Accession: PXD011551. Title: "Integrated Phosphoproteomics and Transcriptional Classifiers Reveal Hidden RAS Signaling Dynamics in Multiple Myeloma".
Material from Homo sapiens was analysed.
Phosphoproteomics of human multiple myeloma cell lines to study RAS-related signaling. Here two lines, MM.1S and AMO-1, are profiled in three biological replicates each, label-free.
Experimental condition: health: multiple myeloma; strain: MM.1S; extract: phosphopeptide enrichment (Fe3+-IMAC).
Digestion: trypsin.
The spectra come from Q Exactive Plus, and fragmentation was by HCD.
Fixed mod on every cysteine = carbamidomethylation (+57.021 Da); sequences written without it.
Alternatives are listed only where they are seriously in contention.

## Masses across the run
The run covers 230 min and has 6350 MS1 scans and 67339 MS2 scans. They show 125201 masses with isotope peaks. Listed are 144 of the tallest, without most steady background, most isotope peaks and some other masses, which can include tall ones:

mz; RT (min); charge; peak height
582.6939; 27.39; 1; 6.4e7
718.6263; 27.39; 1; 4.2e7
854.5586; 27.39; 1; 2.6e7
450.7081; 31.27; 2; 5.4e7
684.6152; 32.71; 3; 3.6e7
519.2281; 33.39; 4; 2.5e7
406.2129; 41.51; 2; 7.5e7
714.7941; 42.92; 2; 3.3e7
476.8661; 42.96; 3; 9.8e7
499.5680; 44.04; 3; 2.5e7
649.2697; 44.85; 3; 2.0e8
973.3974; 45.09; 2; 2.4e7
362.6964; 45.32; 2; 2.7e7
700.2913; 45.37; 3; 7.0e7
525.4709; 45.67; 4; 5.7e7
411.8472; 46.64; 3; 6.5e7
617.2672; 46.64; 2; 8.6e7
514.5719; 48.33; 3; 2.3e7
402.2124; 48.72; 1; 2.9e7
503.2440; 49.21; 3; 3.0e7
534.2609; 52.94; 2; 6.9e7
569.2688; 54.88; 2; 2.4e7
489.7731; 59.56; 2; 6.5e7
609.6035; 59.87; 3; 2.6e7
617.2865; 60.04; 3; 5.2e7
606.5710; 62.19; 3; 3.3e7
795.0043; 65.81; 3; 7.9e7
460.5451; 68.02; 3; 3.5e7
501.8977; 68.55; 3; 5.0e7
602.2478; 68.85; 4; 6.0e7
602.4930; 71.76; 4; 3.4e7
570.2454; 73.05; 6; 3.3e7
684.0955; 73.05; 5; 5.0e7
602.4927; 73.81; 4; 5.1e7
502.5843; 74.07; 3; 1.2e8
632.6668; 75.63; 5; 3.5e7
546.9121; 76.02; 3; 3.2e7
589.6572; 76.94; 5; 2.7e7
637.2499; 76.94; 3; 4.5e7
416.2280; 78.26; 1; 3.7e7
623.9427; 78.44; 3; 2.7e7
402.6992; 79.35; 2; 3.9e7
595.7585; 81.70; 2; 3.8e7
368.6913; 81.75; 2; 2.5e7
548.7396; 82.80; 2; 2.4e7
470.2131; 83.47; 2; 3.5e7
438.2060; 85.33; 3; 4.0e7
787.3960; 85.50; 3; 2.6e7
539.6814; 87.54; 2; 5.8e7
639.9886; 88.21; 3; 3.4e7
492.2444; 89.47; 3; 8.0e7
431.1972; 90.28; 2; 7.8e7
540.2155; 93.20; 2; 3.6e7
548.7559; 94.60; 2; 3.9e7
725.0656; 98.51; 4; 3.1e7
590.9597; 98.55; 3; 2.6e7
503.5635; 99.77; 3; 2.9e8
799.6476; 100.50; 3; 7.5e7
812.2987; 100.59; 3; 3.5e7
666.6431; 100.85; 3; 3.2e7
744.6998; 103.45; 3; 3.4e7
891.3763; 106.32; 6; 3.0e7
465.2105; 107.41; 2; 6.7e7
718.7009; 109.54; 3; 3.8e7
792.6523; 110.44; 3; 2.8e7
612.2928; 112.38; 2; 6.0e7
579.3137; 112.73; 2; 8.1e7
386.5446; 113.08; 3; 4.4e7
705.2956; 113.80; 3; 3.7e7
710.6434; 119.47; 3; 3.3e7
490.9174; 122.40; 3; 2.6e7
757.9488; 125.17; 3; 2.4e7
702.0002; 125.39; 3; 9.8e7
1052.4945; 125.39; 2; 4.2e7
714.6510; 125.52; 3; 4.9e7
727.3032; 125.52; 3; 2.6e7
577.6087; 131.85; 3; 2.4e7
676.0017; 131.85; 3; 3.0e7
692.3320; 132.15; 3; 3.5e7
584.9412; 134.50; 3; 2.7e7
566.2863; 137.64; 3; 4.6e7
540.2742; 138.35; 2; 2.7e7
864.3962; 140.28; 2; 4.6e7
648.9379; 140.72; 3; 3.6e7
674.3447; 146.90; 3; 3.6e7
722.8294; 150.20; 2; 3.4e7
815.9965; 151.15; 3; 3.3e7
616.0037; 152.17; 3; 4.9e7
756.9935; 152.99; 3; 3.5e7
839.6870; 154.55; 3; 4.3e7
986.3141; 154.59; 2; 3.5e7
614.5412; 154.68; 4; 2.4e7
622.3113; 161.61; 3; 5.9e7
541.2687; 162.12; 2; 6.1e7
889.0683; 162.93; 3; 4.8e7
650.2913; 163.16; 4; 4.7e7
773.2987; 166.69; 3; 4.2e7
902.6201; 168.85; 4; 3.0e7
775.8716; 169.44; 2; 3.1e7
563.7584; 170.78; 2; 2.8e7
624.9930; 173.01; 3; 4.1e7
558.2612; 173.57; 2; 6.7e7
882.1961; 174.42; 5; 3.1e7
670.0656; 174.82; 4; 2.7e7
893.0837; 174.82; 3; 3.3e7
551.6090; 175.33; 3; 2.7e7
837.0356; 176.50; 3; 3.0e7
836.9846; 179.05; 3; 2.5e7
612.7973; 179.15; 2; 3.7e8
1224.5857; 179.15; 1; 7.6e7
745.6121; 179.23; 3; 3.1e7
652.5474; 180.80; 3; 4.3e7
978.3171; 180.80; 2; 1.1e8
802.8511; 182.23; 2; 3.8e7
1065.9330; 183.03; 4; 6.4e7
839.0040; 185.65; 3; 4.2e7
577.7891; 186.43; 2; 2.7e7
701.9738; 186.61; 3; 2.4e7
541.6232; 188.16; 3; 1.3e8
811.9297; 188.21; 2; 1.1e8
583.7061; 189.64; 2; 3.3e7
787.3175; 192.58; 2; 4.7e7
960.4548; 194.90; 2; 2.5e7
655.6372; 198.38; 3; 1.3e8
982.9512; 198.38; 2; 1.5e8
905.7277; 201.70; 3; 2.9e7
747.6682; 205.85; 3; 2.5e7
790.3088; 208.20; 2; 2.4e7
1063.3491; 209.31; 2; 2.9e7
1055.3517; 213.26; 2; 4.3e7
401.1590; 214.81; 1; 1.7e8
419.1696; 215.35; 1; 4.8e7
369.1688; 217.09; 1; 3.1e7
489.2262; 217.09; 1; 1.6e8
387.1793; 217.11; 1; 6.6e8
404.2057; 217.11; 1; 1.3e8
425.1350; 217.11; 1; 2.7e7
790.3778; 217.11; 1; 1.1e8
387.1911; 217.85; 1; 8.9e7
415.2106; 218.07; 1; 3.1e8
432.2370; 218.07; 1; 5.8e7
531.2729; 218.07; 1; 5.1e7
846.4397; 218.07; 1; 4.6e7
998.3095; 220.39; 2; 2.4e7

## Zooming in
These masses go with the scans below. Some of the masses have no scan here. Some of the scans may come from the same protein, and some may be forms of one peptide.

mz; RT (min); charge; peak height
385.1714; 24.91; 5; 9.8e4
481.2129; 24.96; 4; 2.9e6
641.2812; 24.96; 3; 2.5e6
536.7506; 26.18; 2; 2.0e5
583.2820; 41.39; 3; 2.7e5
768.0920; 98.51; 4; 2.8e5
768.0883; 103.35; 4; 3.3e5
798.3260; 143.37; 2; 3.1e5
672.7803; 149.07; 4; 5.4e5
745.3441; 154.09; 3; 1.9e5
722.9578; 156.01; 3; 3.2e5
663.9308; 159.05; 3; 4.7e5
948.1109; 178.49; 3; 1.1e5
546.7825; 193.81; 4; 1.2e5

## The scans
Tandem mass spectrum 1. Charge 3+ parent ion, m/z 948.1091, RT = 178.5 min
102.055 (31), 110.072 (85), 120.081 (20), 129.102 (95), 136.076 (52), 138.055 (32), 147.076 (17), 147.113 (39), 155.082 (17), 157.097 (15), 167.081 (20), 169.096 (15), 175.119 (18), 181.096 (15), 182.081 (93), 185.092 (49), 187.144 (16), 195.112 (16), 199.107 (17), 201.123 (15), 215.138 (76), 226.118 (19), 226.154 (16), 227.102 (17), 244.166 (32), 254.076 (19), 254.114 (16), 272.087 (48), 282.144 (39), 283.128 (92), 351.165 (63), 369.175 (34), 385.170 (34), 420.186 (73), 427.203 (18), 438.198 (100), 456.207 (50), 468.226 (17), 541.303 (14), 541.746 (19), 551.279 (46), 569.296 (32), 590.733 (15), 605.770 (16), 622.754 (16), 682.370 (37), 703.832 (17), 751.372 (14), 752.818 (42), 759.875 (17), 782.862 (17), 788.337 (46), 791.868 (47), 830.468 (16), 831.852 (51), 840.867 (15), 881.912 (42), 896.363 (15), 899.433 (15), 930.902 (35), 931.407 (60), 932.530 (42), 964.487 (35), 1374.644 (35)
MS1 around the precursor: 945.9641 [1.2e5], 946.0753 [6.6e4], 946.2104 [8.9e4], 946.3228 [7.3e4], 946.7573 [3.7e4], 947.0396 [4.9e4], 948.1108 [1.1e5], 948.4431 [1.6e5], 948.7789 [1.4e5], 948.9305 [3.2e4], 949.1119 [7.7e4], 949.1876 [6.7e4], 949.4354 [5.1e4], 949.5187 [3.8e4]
Ranking:
  RSNS[+79.9663]SGNLHM[+15.9949]AGLTASPTPPSSSIITY (very low)
  RS[+79.9663]NSSGNLHM[+15.9949]AGLTASPTPPSSSIITY (very low)
  RSNSS[+79.9663]GNLHM[+15.9949]AGLTASPTPPSSSIITY (very low)
Identified fragments under the best match:
mz,ion
182.081,y1
283.128,y2
964.487,y9
896.363,b8
590.733,b10^2+
840.867,b16^2+
427.203,b4-H3PO4
468.226,b9-H3PO4^2+
541.746,b10-H3PO4^2+
605.770,b12-H3PO4^2+
752.818,b14-H2O^2+
788.337,b15-H2O^2+
791.868,b16-H3PO4^2+
831.852,b16-H2O^2+
930.902,b18-H2O^2+
931.407,b18-NH3^2+
282.144,internal-PPS
369.175,internal-PPSS
456.207,internal-PPSSS
569.296,internal-PPSSSI
110.072,imm H
136.076,imm Y

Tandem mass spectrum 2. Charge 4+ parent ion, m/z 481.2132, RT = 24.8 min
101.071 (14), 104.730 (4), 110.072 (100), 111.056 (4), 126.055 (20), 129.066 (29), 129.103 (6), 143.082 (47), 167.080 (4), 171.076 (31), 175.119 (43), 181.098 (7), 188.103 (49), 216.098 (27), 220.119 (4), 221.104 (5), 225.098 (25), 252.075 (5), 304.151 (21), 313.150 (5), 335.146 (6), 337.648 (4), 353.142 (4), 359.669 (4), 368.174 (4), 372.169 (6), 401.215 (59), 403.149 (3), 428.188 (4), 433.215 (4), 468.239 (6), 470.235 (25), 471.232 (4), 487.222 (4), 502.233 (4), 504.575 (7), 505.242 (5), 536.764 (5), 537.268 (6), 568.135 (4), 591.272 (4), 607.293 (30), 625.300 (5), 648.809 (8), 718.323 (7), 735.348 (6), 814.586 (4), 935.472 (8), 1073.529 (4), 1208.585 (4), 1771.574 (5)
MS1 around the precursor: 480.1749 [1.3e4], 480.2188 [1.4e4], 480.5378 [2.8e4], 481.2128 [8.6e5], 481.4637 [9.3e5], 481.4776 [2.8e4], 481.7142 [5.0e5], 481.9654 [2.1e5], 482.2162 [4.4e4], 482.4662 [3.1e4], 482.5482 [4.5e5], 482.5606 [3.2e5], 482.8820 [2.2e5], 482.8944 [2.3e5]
Ranking:
  NTPSQHSHSIQHS[+79.9663]PER (very high)
Identified fragments:
mz,ion
175.119,y1
401.215,y3
353.142,y5^2+
216.098,b2
313.150,b3
470.235,y4-H3PO4
607.293,y5-H3PO4
304.151,y5-H3PO4^2+
735.348,y6-H3PO4
935.472,y8-H3PO4
468.239,y8-H3PO4^2+
536.764,y9-H3PO4^2+
648.809,y11-H3PO4^2+
188.103,a2
225.098,internal-HS
101.071,imm Q
110.072,imm H
537.268,y9-H3PO4^2+ isotope

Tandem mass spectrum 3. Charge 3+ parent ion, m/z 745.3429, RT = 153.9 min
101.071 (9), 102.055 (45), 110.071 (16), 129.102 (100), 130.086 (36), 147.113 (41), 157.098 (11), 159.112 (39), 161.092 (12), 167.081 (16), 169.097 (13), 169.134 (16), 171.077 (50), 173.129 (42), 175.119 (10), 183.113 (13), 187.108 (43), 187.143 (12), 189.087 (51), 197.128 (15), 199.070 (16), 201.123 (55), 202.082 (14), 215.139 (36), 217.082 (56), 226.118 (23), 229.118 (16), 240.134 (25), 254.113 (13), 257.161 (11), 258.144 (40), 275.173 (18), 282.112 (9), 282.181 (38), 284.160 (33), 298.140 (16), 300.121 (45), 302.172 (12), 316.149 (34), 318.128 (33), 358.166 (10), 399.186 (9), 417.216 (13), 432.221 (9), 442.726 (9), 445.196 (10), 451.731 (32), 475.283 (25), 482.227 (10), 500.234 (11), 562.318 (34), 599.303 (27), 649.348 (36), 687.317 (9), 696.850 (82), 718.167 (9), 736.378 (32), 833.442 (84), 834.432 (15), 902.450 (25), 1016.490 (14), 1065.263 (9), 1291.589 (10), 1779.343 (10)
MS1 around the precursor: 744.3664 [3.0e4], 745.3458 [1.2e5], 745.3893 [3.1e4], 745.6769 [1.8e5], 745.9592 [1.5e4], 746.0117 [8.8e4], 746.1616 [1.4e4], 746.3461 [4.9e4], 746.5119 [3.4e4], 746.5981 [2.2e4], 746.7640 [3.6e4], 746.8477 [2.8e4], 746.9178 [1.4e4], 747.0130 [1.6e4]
Ranking:
  VSITSEVESTSNS[+79.9663]PSSSSLQK (high)
Identified fragments:
mz,ion
147.113,y1
275.173,y2
475.283,y4
562.318,y5
649.348,y6
736.378,y7
833.442,y8
417.216,y8^2+
187.108,b2
129.102,y1-H2O
130.086,y1-NH3
257.161,y2-H2O
258.144,y2-NH3
902.450,y9-H3PO4
451.731,y9-H3PO4^2+
1016.490,y10-H3PO4
1291.589,y13-H3PO4
169.097,b2-H2O
282.181,b3-H2O
599.303,b6-H2O
159.112,a2
284.160,internal-SIT-H2O
298.140,internal-SEV-H2O
300.121,internal-TSE-H2O
302.172,internal-SIT
316.149,internal-SEV
318.128,internal-TSE
101.071,imm Q
102.055,imm E

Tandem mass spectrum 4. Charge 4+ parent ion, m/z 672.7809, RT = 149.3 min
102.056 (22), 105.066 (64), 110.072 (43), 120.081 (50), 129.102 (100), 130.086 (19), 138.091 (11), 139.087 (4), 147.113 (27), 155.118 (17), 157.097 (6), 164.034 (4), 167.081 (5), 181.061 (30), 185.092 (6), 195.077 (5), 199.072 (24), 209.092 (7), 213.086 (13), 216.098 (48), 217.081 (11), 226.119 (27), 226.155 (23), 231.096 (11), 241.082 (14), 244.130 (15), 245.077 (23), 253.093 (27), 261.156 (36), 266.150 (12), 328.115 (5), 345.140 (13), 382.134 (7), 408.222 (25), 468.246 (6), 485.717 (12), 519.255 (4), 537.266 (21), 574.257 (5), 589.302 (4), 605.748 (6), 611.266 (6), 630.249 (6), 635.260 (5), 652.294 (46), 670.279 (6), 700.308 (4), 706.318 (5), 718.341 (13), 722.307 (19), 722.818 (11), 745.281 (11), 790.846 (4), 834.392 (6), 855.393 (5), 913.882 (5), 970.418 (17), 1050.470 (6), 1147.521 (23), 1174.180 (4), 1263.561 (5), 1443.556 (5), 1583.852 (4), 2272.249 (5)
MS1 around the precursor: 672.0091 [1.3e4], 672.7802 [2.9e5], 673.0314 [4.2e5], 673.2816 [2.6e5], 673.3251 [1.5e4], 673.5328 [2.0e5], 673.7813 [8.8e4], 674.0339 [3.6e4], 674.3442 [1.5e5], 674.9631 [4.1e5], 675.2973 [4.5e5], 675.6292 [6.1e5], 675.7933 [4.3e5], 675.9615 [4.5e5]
Ranking:
  SQEEPKDTFEHDPSES[+79.9663]IDEFNK (moderate)
  SQEEPKDTFEHDPS[+79.9663]ESIDEFNK (very low)
Identified fragments under the best match:
mz,ion
147.113,y1
261.156,y2
408.222,y3
537.266,y4
652.294,y5
216.098,b2
345.140,b3
722.307,b12^2+
129.102,y1-H2O
130.086,y1-NH3
244.130,y2-NH3
519.255,y4-H2O
834.392,y7-H3PO4
1050.470,y9-H3PO4
1147.521,y10-H3PO4
700.308,y12-H3PO4^2+
199.072,b2-NH3
328.115,b3-NH3
157.097,internal-PS-CO
167.081,internal-PS-H2O
185.092,internal-PS
213.086,internal-DP
217.081,internal-DT
226.155,internal-PK
245.077,internal-DE
253.093,internal-HD
382.134,internal-EHD
589.302,internal-PKDTF
718.341,internal-PKDTFE
102.056,imm E
110.072,imm H
120.081,imm F

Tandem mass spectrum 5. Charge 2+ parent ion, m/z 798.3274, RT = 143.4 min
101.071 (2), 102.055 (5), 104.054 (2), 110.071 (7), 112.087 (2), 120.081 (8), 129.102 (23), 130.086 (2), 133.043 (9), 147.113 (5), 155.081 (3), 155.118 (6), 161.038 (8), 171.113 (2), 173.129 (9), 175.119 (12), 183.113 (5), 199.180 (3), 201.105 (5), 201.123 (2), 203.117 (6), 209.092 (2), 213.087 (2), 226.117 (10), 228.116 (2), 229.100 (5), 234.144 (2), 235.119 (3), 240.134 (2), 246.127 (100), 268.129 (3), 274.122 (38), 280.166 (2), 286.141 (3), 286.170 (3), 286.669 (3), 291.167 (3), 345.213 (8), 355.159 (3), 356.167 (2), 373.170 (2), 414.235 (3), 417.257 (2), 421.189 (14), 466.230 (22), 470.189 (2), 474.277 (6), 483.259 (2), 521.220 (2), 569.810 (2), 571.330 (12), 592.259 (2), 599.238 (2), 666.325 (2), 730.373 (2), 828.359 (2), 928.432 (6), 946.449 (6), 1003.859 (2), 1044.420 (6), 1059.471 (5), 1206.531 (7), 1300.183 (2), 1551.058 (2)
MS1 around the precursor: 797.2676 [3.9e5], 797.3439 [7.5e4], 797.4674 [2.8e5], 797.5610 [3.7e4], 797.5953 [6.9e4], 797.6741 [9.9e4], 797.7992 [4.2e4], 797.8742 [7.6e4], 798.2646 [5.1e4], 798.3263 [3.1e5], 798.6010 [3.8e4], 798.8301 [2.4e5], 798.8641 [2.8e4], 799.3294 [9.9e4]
Ranking:
  CIFMSETQSS[+79.9663]PTK (high)
  CIFMSETQS[+79.9663]SPTK (very low)
Identified fragments under the best match:
mz,ion
147.113,y1
345.213,y3
599.238,y5
828.359,y7
1044.420,y9
274.122,b2
421.189,b3
129.102,y1-H2O
130.086,y1-NH3
414.235,y4-H3PO4
730.373,y7-H3PO4
470.189,y8-H2O^2+
946.449,y9-H3PO4
133.043,a1
246.127,a2
101.071,imm Q
102.055,imm E
104.054,imm M
120.081,imm F

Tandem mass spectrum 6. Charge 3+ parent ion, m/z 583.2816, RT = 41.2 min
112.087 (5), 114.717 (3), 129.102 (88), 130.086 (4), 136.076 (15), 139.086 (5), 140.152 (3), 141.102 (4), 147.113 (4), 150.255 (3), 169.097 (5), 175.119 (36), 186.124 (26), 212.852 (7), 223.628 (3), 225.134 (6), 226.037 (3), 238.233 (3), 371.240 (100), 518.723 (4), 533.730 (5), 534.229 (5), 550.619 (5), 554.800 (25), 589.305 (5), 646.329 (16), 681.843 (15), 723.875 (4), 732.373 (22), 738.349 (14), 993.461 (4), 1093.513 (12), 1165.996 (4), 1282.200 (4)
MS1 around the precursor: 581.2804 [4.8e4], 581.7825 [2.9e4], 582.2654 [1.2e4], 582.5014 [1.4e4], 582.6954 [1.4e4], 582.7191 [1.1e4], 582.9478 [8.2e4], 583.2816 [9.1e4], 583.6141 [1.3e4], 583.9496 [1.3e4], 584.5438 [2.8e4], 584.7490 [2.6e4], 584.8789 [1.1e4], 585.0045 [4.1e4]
Ranking:
  GKTANS[+79.9663]PGSGARPDPVR with an M+1 precursor (moderate)
Identified fragments:
mz,ion
175.119,y1
371.240,y3
554.800,y11^2+
186.124,b2
589.305,y12-H3PO4^2+
646.329,y13-H3PO4^2+
681.843,y14-H3PO4^2+
732.373,y15-H3PO4^2+
169.097,b2-NH3
112.087,imm R-NH3

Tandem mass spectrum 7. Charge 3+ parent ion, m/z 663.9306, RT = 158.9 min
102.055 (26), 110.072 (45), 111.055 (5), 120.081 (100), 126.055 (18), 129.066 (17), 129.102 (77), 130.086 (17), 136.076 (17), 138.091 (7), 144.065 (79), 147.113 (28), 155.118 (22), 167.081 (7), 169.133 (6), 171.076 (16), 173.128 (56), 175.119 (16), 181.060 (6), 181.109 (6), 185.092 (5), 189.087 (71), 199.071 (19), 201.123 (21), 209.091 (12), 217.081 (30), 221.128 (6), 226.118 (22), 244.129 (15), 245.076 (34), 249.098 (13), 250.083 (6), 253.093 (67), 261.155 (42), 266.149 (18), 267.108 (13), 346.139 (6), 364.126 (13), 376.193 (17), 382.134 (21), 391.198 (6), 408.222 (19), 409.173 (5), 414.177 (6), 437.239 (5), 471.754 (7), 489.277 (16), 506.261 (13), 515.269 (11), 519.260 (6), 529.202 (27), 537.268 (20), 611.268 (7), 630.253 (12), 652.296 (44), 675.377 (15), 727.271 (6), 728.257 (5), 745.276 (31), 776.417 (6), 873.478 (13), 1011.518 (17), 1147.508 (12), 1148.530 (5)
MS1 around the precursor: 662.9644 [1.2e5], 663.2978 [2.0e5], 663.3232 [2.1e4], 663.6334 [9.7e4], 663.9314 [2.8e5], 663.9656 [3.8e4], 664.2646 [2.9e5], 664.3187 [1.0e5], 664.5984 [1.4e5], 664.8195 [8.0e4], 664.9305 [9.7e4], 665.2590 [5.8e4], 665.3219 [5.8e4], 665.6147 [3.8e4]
Ranking:
  DTFEHDPSES[+79.9663]IDEFNK (low)
  DTFEHDPS[+79.9663]ESIDEFNK (low)
Identified fragments under the best match:
mz,ion
147.113,y1
261.155,y2
408.222,y3
537.268,y4
652.296,y5
217.081,b2
630.253,b5
745.276,b6
727.271,b12^2+
129.102,y1-H2O
130.086,y1-NH3
244.129,y2-NH3
391.198,y3-NH3
519.260,y4-H2O
1147.508,y10-H3PO4
199.071,b2-H2O
346.139,b3-H2O
189.087,a2
364.126,internal-EHD-H2O
382.134,internal-EHD
414.177,internal-FEH
529.202,internal-FEHD
102.055,imm E
110.072,imm H
120.081,imm F

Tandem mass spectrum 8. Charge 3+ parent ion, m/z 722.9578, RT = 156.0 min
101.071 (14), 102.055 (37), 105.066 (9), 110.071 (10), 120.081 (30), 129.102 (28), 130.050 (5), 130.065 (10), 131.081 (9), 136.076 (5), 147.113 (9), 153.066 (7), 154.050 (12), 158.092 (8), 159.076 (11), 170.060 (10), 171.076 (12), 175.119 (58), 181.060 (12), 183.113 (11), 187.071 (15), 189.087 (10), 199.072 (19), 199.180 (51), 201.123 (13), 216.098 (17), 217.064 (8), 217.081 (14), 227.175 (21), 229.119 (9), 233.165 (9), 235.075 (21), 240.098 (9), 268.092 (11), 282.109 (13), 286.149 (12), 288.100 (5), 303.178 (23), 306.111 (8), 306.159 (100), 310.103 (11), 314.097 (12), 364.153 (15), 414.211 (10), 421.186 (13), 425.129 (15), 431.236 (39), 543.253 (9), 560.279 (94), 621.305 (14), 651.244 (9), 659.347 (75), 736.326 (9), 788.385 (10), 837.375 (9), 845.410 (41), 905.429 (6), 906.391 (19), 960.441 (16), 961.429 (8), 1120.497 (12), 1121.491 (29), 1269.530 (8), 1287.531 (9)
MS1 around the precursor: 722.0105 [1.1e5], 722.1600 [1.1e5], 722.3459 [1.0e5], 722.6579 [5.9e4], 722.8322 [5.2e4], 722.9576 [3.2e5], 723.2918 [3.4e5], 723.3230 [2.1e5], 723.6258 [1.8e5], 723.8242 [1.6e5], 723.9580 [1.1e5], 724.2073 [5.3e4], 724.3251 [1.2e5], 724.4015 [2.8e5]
Ranking:
  ASM[+15.9949]SEFLES[+79.9663]EDGEVEQQR (moderate)
  ASM[+15.9949]S[+79.9663]EFLESEDGEVEQQR (very low)
Identified fragments under the best match:
mz,ion
175.119,y1
303.178,y2
431.236,y3
560.279,y4
659.347,y5
788.385,y6
845.410,y7
960.441,y8
159.076,b2
306.111,b3
158.092,y1-NH3
286.149,y2-NH3
414.211,y3-NH3
543.253,y4-NH3
288.100,b3-H2O
651.244,b6-H2O
131.081,a2
187.071,internal-GE
189.087,internal-SE-CO
199.072,internal-SE-H2O
201.123,internal-EV-CO
217.064,internal-SM[+15.9949]-H2O
217.081,internal-SE
229.119,internal-EV
235.075,internal-SM[+15.9949]
364.153,internal-SEF
101.071,imm Q
102.055,imm E
120.081,imm F

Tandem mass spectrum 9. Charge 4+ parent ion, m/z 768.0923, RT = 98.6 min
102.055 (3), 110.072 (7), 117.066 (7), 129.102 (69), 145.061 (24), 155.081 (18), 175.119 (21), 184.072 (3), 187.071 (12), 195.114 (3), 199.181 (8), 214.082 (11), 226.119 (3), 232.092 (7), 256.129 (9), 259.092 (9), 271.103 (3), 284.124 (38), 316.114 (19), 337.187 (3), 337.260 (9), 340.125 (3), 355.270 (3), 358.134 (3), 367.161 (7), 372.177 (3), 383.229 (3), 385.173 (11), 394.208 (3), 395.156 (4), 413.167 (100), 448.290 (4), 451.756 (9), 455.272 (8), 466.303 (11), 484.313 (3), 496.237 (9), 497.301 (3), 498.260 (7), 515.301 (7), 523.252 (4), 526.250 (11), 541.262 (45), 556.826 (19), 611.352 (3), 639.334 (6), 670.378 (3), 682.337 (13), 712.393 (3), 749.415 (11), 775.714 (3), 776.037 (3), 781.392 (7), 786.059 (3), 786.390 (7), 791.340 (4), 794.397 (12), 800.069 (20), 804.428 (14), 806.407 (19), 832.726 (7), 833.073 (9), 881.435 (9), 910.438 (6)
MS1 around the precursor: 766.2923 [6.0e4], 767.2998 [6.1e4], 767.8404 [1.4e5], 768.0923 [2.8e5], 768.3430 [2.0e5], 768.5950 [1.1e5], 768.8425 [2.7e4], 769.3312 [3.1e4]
Ranking:
  SGSGSVGNGSSRYS[+79.9663]PSQNS[+79.9663]PIHHIPSRR with an M+1 precursor (very low)
  SGSGS[+79.9663]VGNGSSRYSPSQNS[+79.9663]PIHHIPSRR with an M+1 precursor (very low)
  SGSGSVGNGSS[+79.9663]RYSPSQNS[+79.9663]PIHHIPSRR with an M+1 precursor (very low)
  SGSGSVGNGS[+79.9663]SRYSPSQNS[+79.9663]PIHHIPSRR with an M+1 precursor (very low)
Identified fragments under the best match:
mz,ion
175.119,y1
515.301,y4
383.229,y6^2+
451.756,y7^2+
556.826,y9^2+
145.061,b2
232.092,b3
712.393,y12-H3PO4^2+
804.428,y14-H3PO4^2+
214.082,b3-H2O
271.103,b4-H2O
358.134,b5-H2O
117.066,a2
110.072,imm H

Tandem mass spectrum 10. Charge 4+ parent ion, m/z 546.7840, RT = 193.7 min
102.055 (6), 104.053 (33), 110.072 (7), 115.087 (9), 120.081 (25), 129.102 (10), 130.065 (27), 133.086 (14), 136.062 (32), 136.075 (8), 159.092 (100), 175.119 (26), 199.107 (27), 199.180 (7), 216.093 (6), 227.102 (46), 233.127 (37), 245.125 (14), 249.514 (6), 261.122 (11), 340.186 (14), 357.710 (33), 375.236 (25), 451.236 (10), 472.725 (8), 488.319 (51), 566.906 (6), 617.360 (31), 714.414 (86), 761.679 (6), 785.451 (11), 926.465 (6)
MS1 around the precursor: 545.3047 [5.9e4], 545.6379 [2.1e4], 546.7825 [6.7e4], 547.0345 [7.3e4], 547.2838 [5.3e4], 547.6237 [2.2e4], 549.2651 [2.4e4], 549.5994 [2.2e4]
Ranking:
  RKSLVGT[+79.9663]PYWMAPELISR (low)
  RKS[+79.9663]LVGTPYWMAPELISR (very low)
  RKSLVGTPY[+79.9663]WMAPELISR (very low)
Identified fragments under the best match:
mz,ion
175.119,y1
375.236,y3
488.319,y4
617.360,y5
714.414,y6
357.710,y6^2+
785.451,y7
245.125,y2-NH3
451.236,b8-H2O^2+
199.107,internal-PE-CO
227.102,internal-PE
233.127,internal-PY-CO
261.122,internal-PY
340.186,internal-PEL
102.055,imm E
104.053,imm M
136.075,imm Y
159.092,imm W

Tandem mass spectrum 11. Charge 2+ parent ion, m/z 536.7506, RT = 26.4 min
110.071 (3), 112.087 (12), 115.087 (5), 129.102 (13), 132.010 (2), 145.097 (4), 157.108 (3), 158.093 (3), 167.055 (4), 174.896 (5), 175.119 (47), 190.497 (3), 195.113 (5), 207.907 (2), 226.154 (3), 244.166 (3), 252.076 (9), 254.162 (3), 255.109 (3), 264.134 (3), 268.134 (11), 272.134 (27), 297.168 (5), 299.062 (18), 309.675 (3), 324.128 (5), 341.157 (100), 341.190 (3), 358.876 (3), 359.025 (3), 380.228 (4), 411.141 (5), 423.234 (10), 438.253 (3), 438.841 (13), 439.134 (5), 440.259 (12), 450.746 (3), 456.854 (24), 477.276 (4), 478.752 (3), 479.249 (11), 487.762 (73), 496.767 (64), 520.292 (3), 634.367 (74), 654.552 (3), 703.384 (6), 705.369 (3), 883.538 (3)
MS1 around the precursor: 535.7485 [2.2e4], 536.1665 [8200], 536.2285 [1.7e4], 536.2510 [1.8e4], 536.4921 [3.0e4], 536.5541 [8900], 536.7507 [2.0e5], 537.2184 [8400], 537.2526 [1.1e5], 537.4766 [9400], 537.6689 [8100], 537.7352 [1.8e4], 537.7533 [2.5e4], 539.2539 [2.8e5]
Ranking:
  RDS[+79.9663]PPPPAR (very high)
Identified fragments:
mz,ion
175.119,y1
440.259,y4
634.367,y6
272.134,b2
439.134,b3
157.108,y1-H2O
158.093,y1-NH3
423.234,y4-NH3
520.292,y5-NH3
703.384,y7-H3PO4
255.109,b2-NH3
341.157,b3-H3PO4
268.134,b5-H3PO4^2+
411.141,a3
487.762,precursor-H3PO4^2+
195.113,internal-PP
112.087,imm R-NH3

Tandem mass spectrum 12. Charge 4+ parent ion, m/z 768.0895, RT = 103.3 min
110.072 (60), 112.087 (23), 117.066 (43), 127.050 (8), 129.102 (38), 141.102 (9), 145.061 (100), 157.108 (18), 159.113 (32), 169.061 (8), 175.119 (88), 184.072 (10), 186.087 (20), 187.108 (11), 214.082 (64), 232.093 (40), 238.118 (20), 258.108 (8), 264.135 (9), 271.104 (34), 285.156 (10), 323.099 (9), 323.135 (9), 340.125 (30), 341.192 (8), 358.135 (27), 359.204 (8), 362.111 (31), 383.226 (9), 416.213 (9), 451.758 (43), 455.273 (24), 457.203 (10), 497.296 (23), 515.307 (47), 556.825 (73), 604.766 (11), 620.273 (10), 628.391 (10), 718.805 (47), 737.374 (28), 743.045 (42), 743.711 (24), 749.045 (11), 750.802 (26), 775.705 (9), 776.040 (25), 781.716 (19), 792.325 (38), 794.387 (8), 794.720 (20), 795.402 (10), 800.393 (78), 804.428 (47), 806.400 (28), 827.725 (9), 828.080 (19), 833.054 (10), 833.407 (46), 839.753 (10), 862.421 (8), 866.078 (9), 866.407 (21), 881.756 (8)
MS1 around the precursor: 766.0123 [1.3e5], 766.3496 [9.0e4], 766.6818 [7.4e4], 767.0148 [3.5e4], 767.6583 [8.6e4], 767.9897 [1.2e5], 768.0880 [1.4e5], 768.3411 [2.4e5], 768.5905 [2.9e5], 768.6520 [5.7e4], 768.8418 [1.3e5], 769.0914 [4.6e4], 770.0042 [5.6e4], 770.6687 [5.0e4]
Ranking:
  SGSGSVGNGSSRYS[+79.9663]PSQNS[+79.9663]PIHHIPSRR with an M+1 precursor (very low)
  SGSGSVGNGSSRYS[+79.9663]PS[+79.9663]QNSPIHHIPSRR with an M+1 precursor (very low)
  SGSGSVGNGSS[+79.9663]RYSPSQNS[+79.9663]PIHHIPSRR with an M+1 precursor (very low)
  SGSGSVGNGS[+79.9663]SRYSPSQNS[+79.9663]PIHHIPSRR with an M+1 precursor (very low)
Identified fragments under the best match:
mz,ion
175.119,y1
515.307,y4
628.391,y5
383.226,y6^2+
451.758,y7^2+
556.825,y9^2+
145.061,b2
232.093,b3
157.108,y1-H2O
497.296,y4-H2O
804.428,y14-H3PO4^2+
127.050,b2-H2O
214.082,b3-H2O
271.104,b4-H2O
358.135,b5-H2O
457.203,b6-H2O
117.066,a2
159.113,internal-SV-CO
187.108,internal-SV
341.192,internal-PSR
110.072,imm H
112.087,imm R-NH3

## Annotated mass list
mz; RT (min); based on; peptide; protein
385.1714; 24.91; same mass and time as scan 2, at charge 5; NTPSQHSHSIQHS[+79.9663]PER; BCLAF1
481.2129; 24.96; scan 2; NTPSQHSHSIQHS[+79.9663]PER; BCLAF1
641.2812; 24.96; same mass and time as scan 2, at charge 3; NTPSQHSHSIQHS[+79.9663]PER; BCLAF1
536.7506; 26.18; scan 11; RDS[+79.9663]PPPPAR; PAK4
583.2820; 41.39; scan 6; GKTANS[+79.9663]PGSGARPDPVR with an M+1 precursor (uncertain); DDX10, if the peptide is right
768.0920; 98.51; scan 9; SGSGSVGNGSSRYS[+79.9663]PSQNS[+79.9663]PIHHIPSRR with an M+1 precursor (only a guess); BCLAF1, if the peptide is right
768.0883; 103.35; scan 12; SGSGSVGNGSSRYS[+79.9663]PSQNS[+79.9663]PIHHIPSRR with an M+1 precursor (only a guess); BCLAF1, if the peptide is right
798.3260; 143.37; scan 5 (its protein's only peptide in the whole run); CIFMSETQSS[+79.9663]PTK (site uncertain); PIAS2 (rests on one peptide)
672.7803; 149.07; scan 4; SQEEPKDTFEHDPSES[+79.9663]IDEFNK (site uncertain); BCLAF1
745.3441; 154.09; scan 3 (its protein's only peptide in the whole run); VSITSEVESTSNS[+79.9663]PSSSSLQK; ATP7A (rests on one peptide)
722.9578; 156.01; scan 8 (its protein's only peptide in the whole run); ASM[+15.9949]SEFLES[+79.9663]EDGEVEQQR (site uncertain); SUZ12 (rests on one peptide)
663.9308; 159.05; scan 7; DTFEHDPSES[+79.9663]IDEFNK (site uncertain); BCLAF1
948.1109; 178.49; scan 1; RSNS[+79.9663]SGNLHM[+15.9949]AGLTASPTPPSSSIITY (site uncertain); TLK1
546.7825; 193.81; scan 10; RKSLVGT[+79.9663]PYWMAPELISR (site uncertain); PAK4

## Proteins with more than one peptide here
- Scans 2, 4 and 7: 3 peptides of Bcl-2-associated transcription factor 1 (BCLAF1, Q9NYF8). These scans cover residues 183-204 and 256-271 of its 920 residues. Scans 9 and 12 may belong here too.
- Scans 10 and 11: 2 peptides of Serine/threonine-protein kinase PAK 4 (PAK4, O96013). These scans cover residues 102-110 and 472-489 of its 591 residues.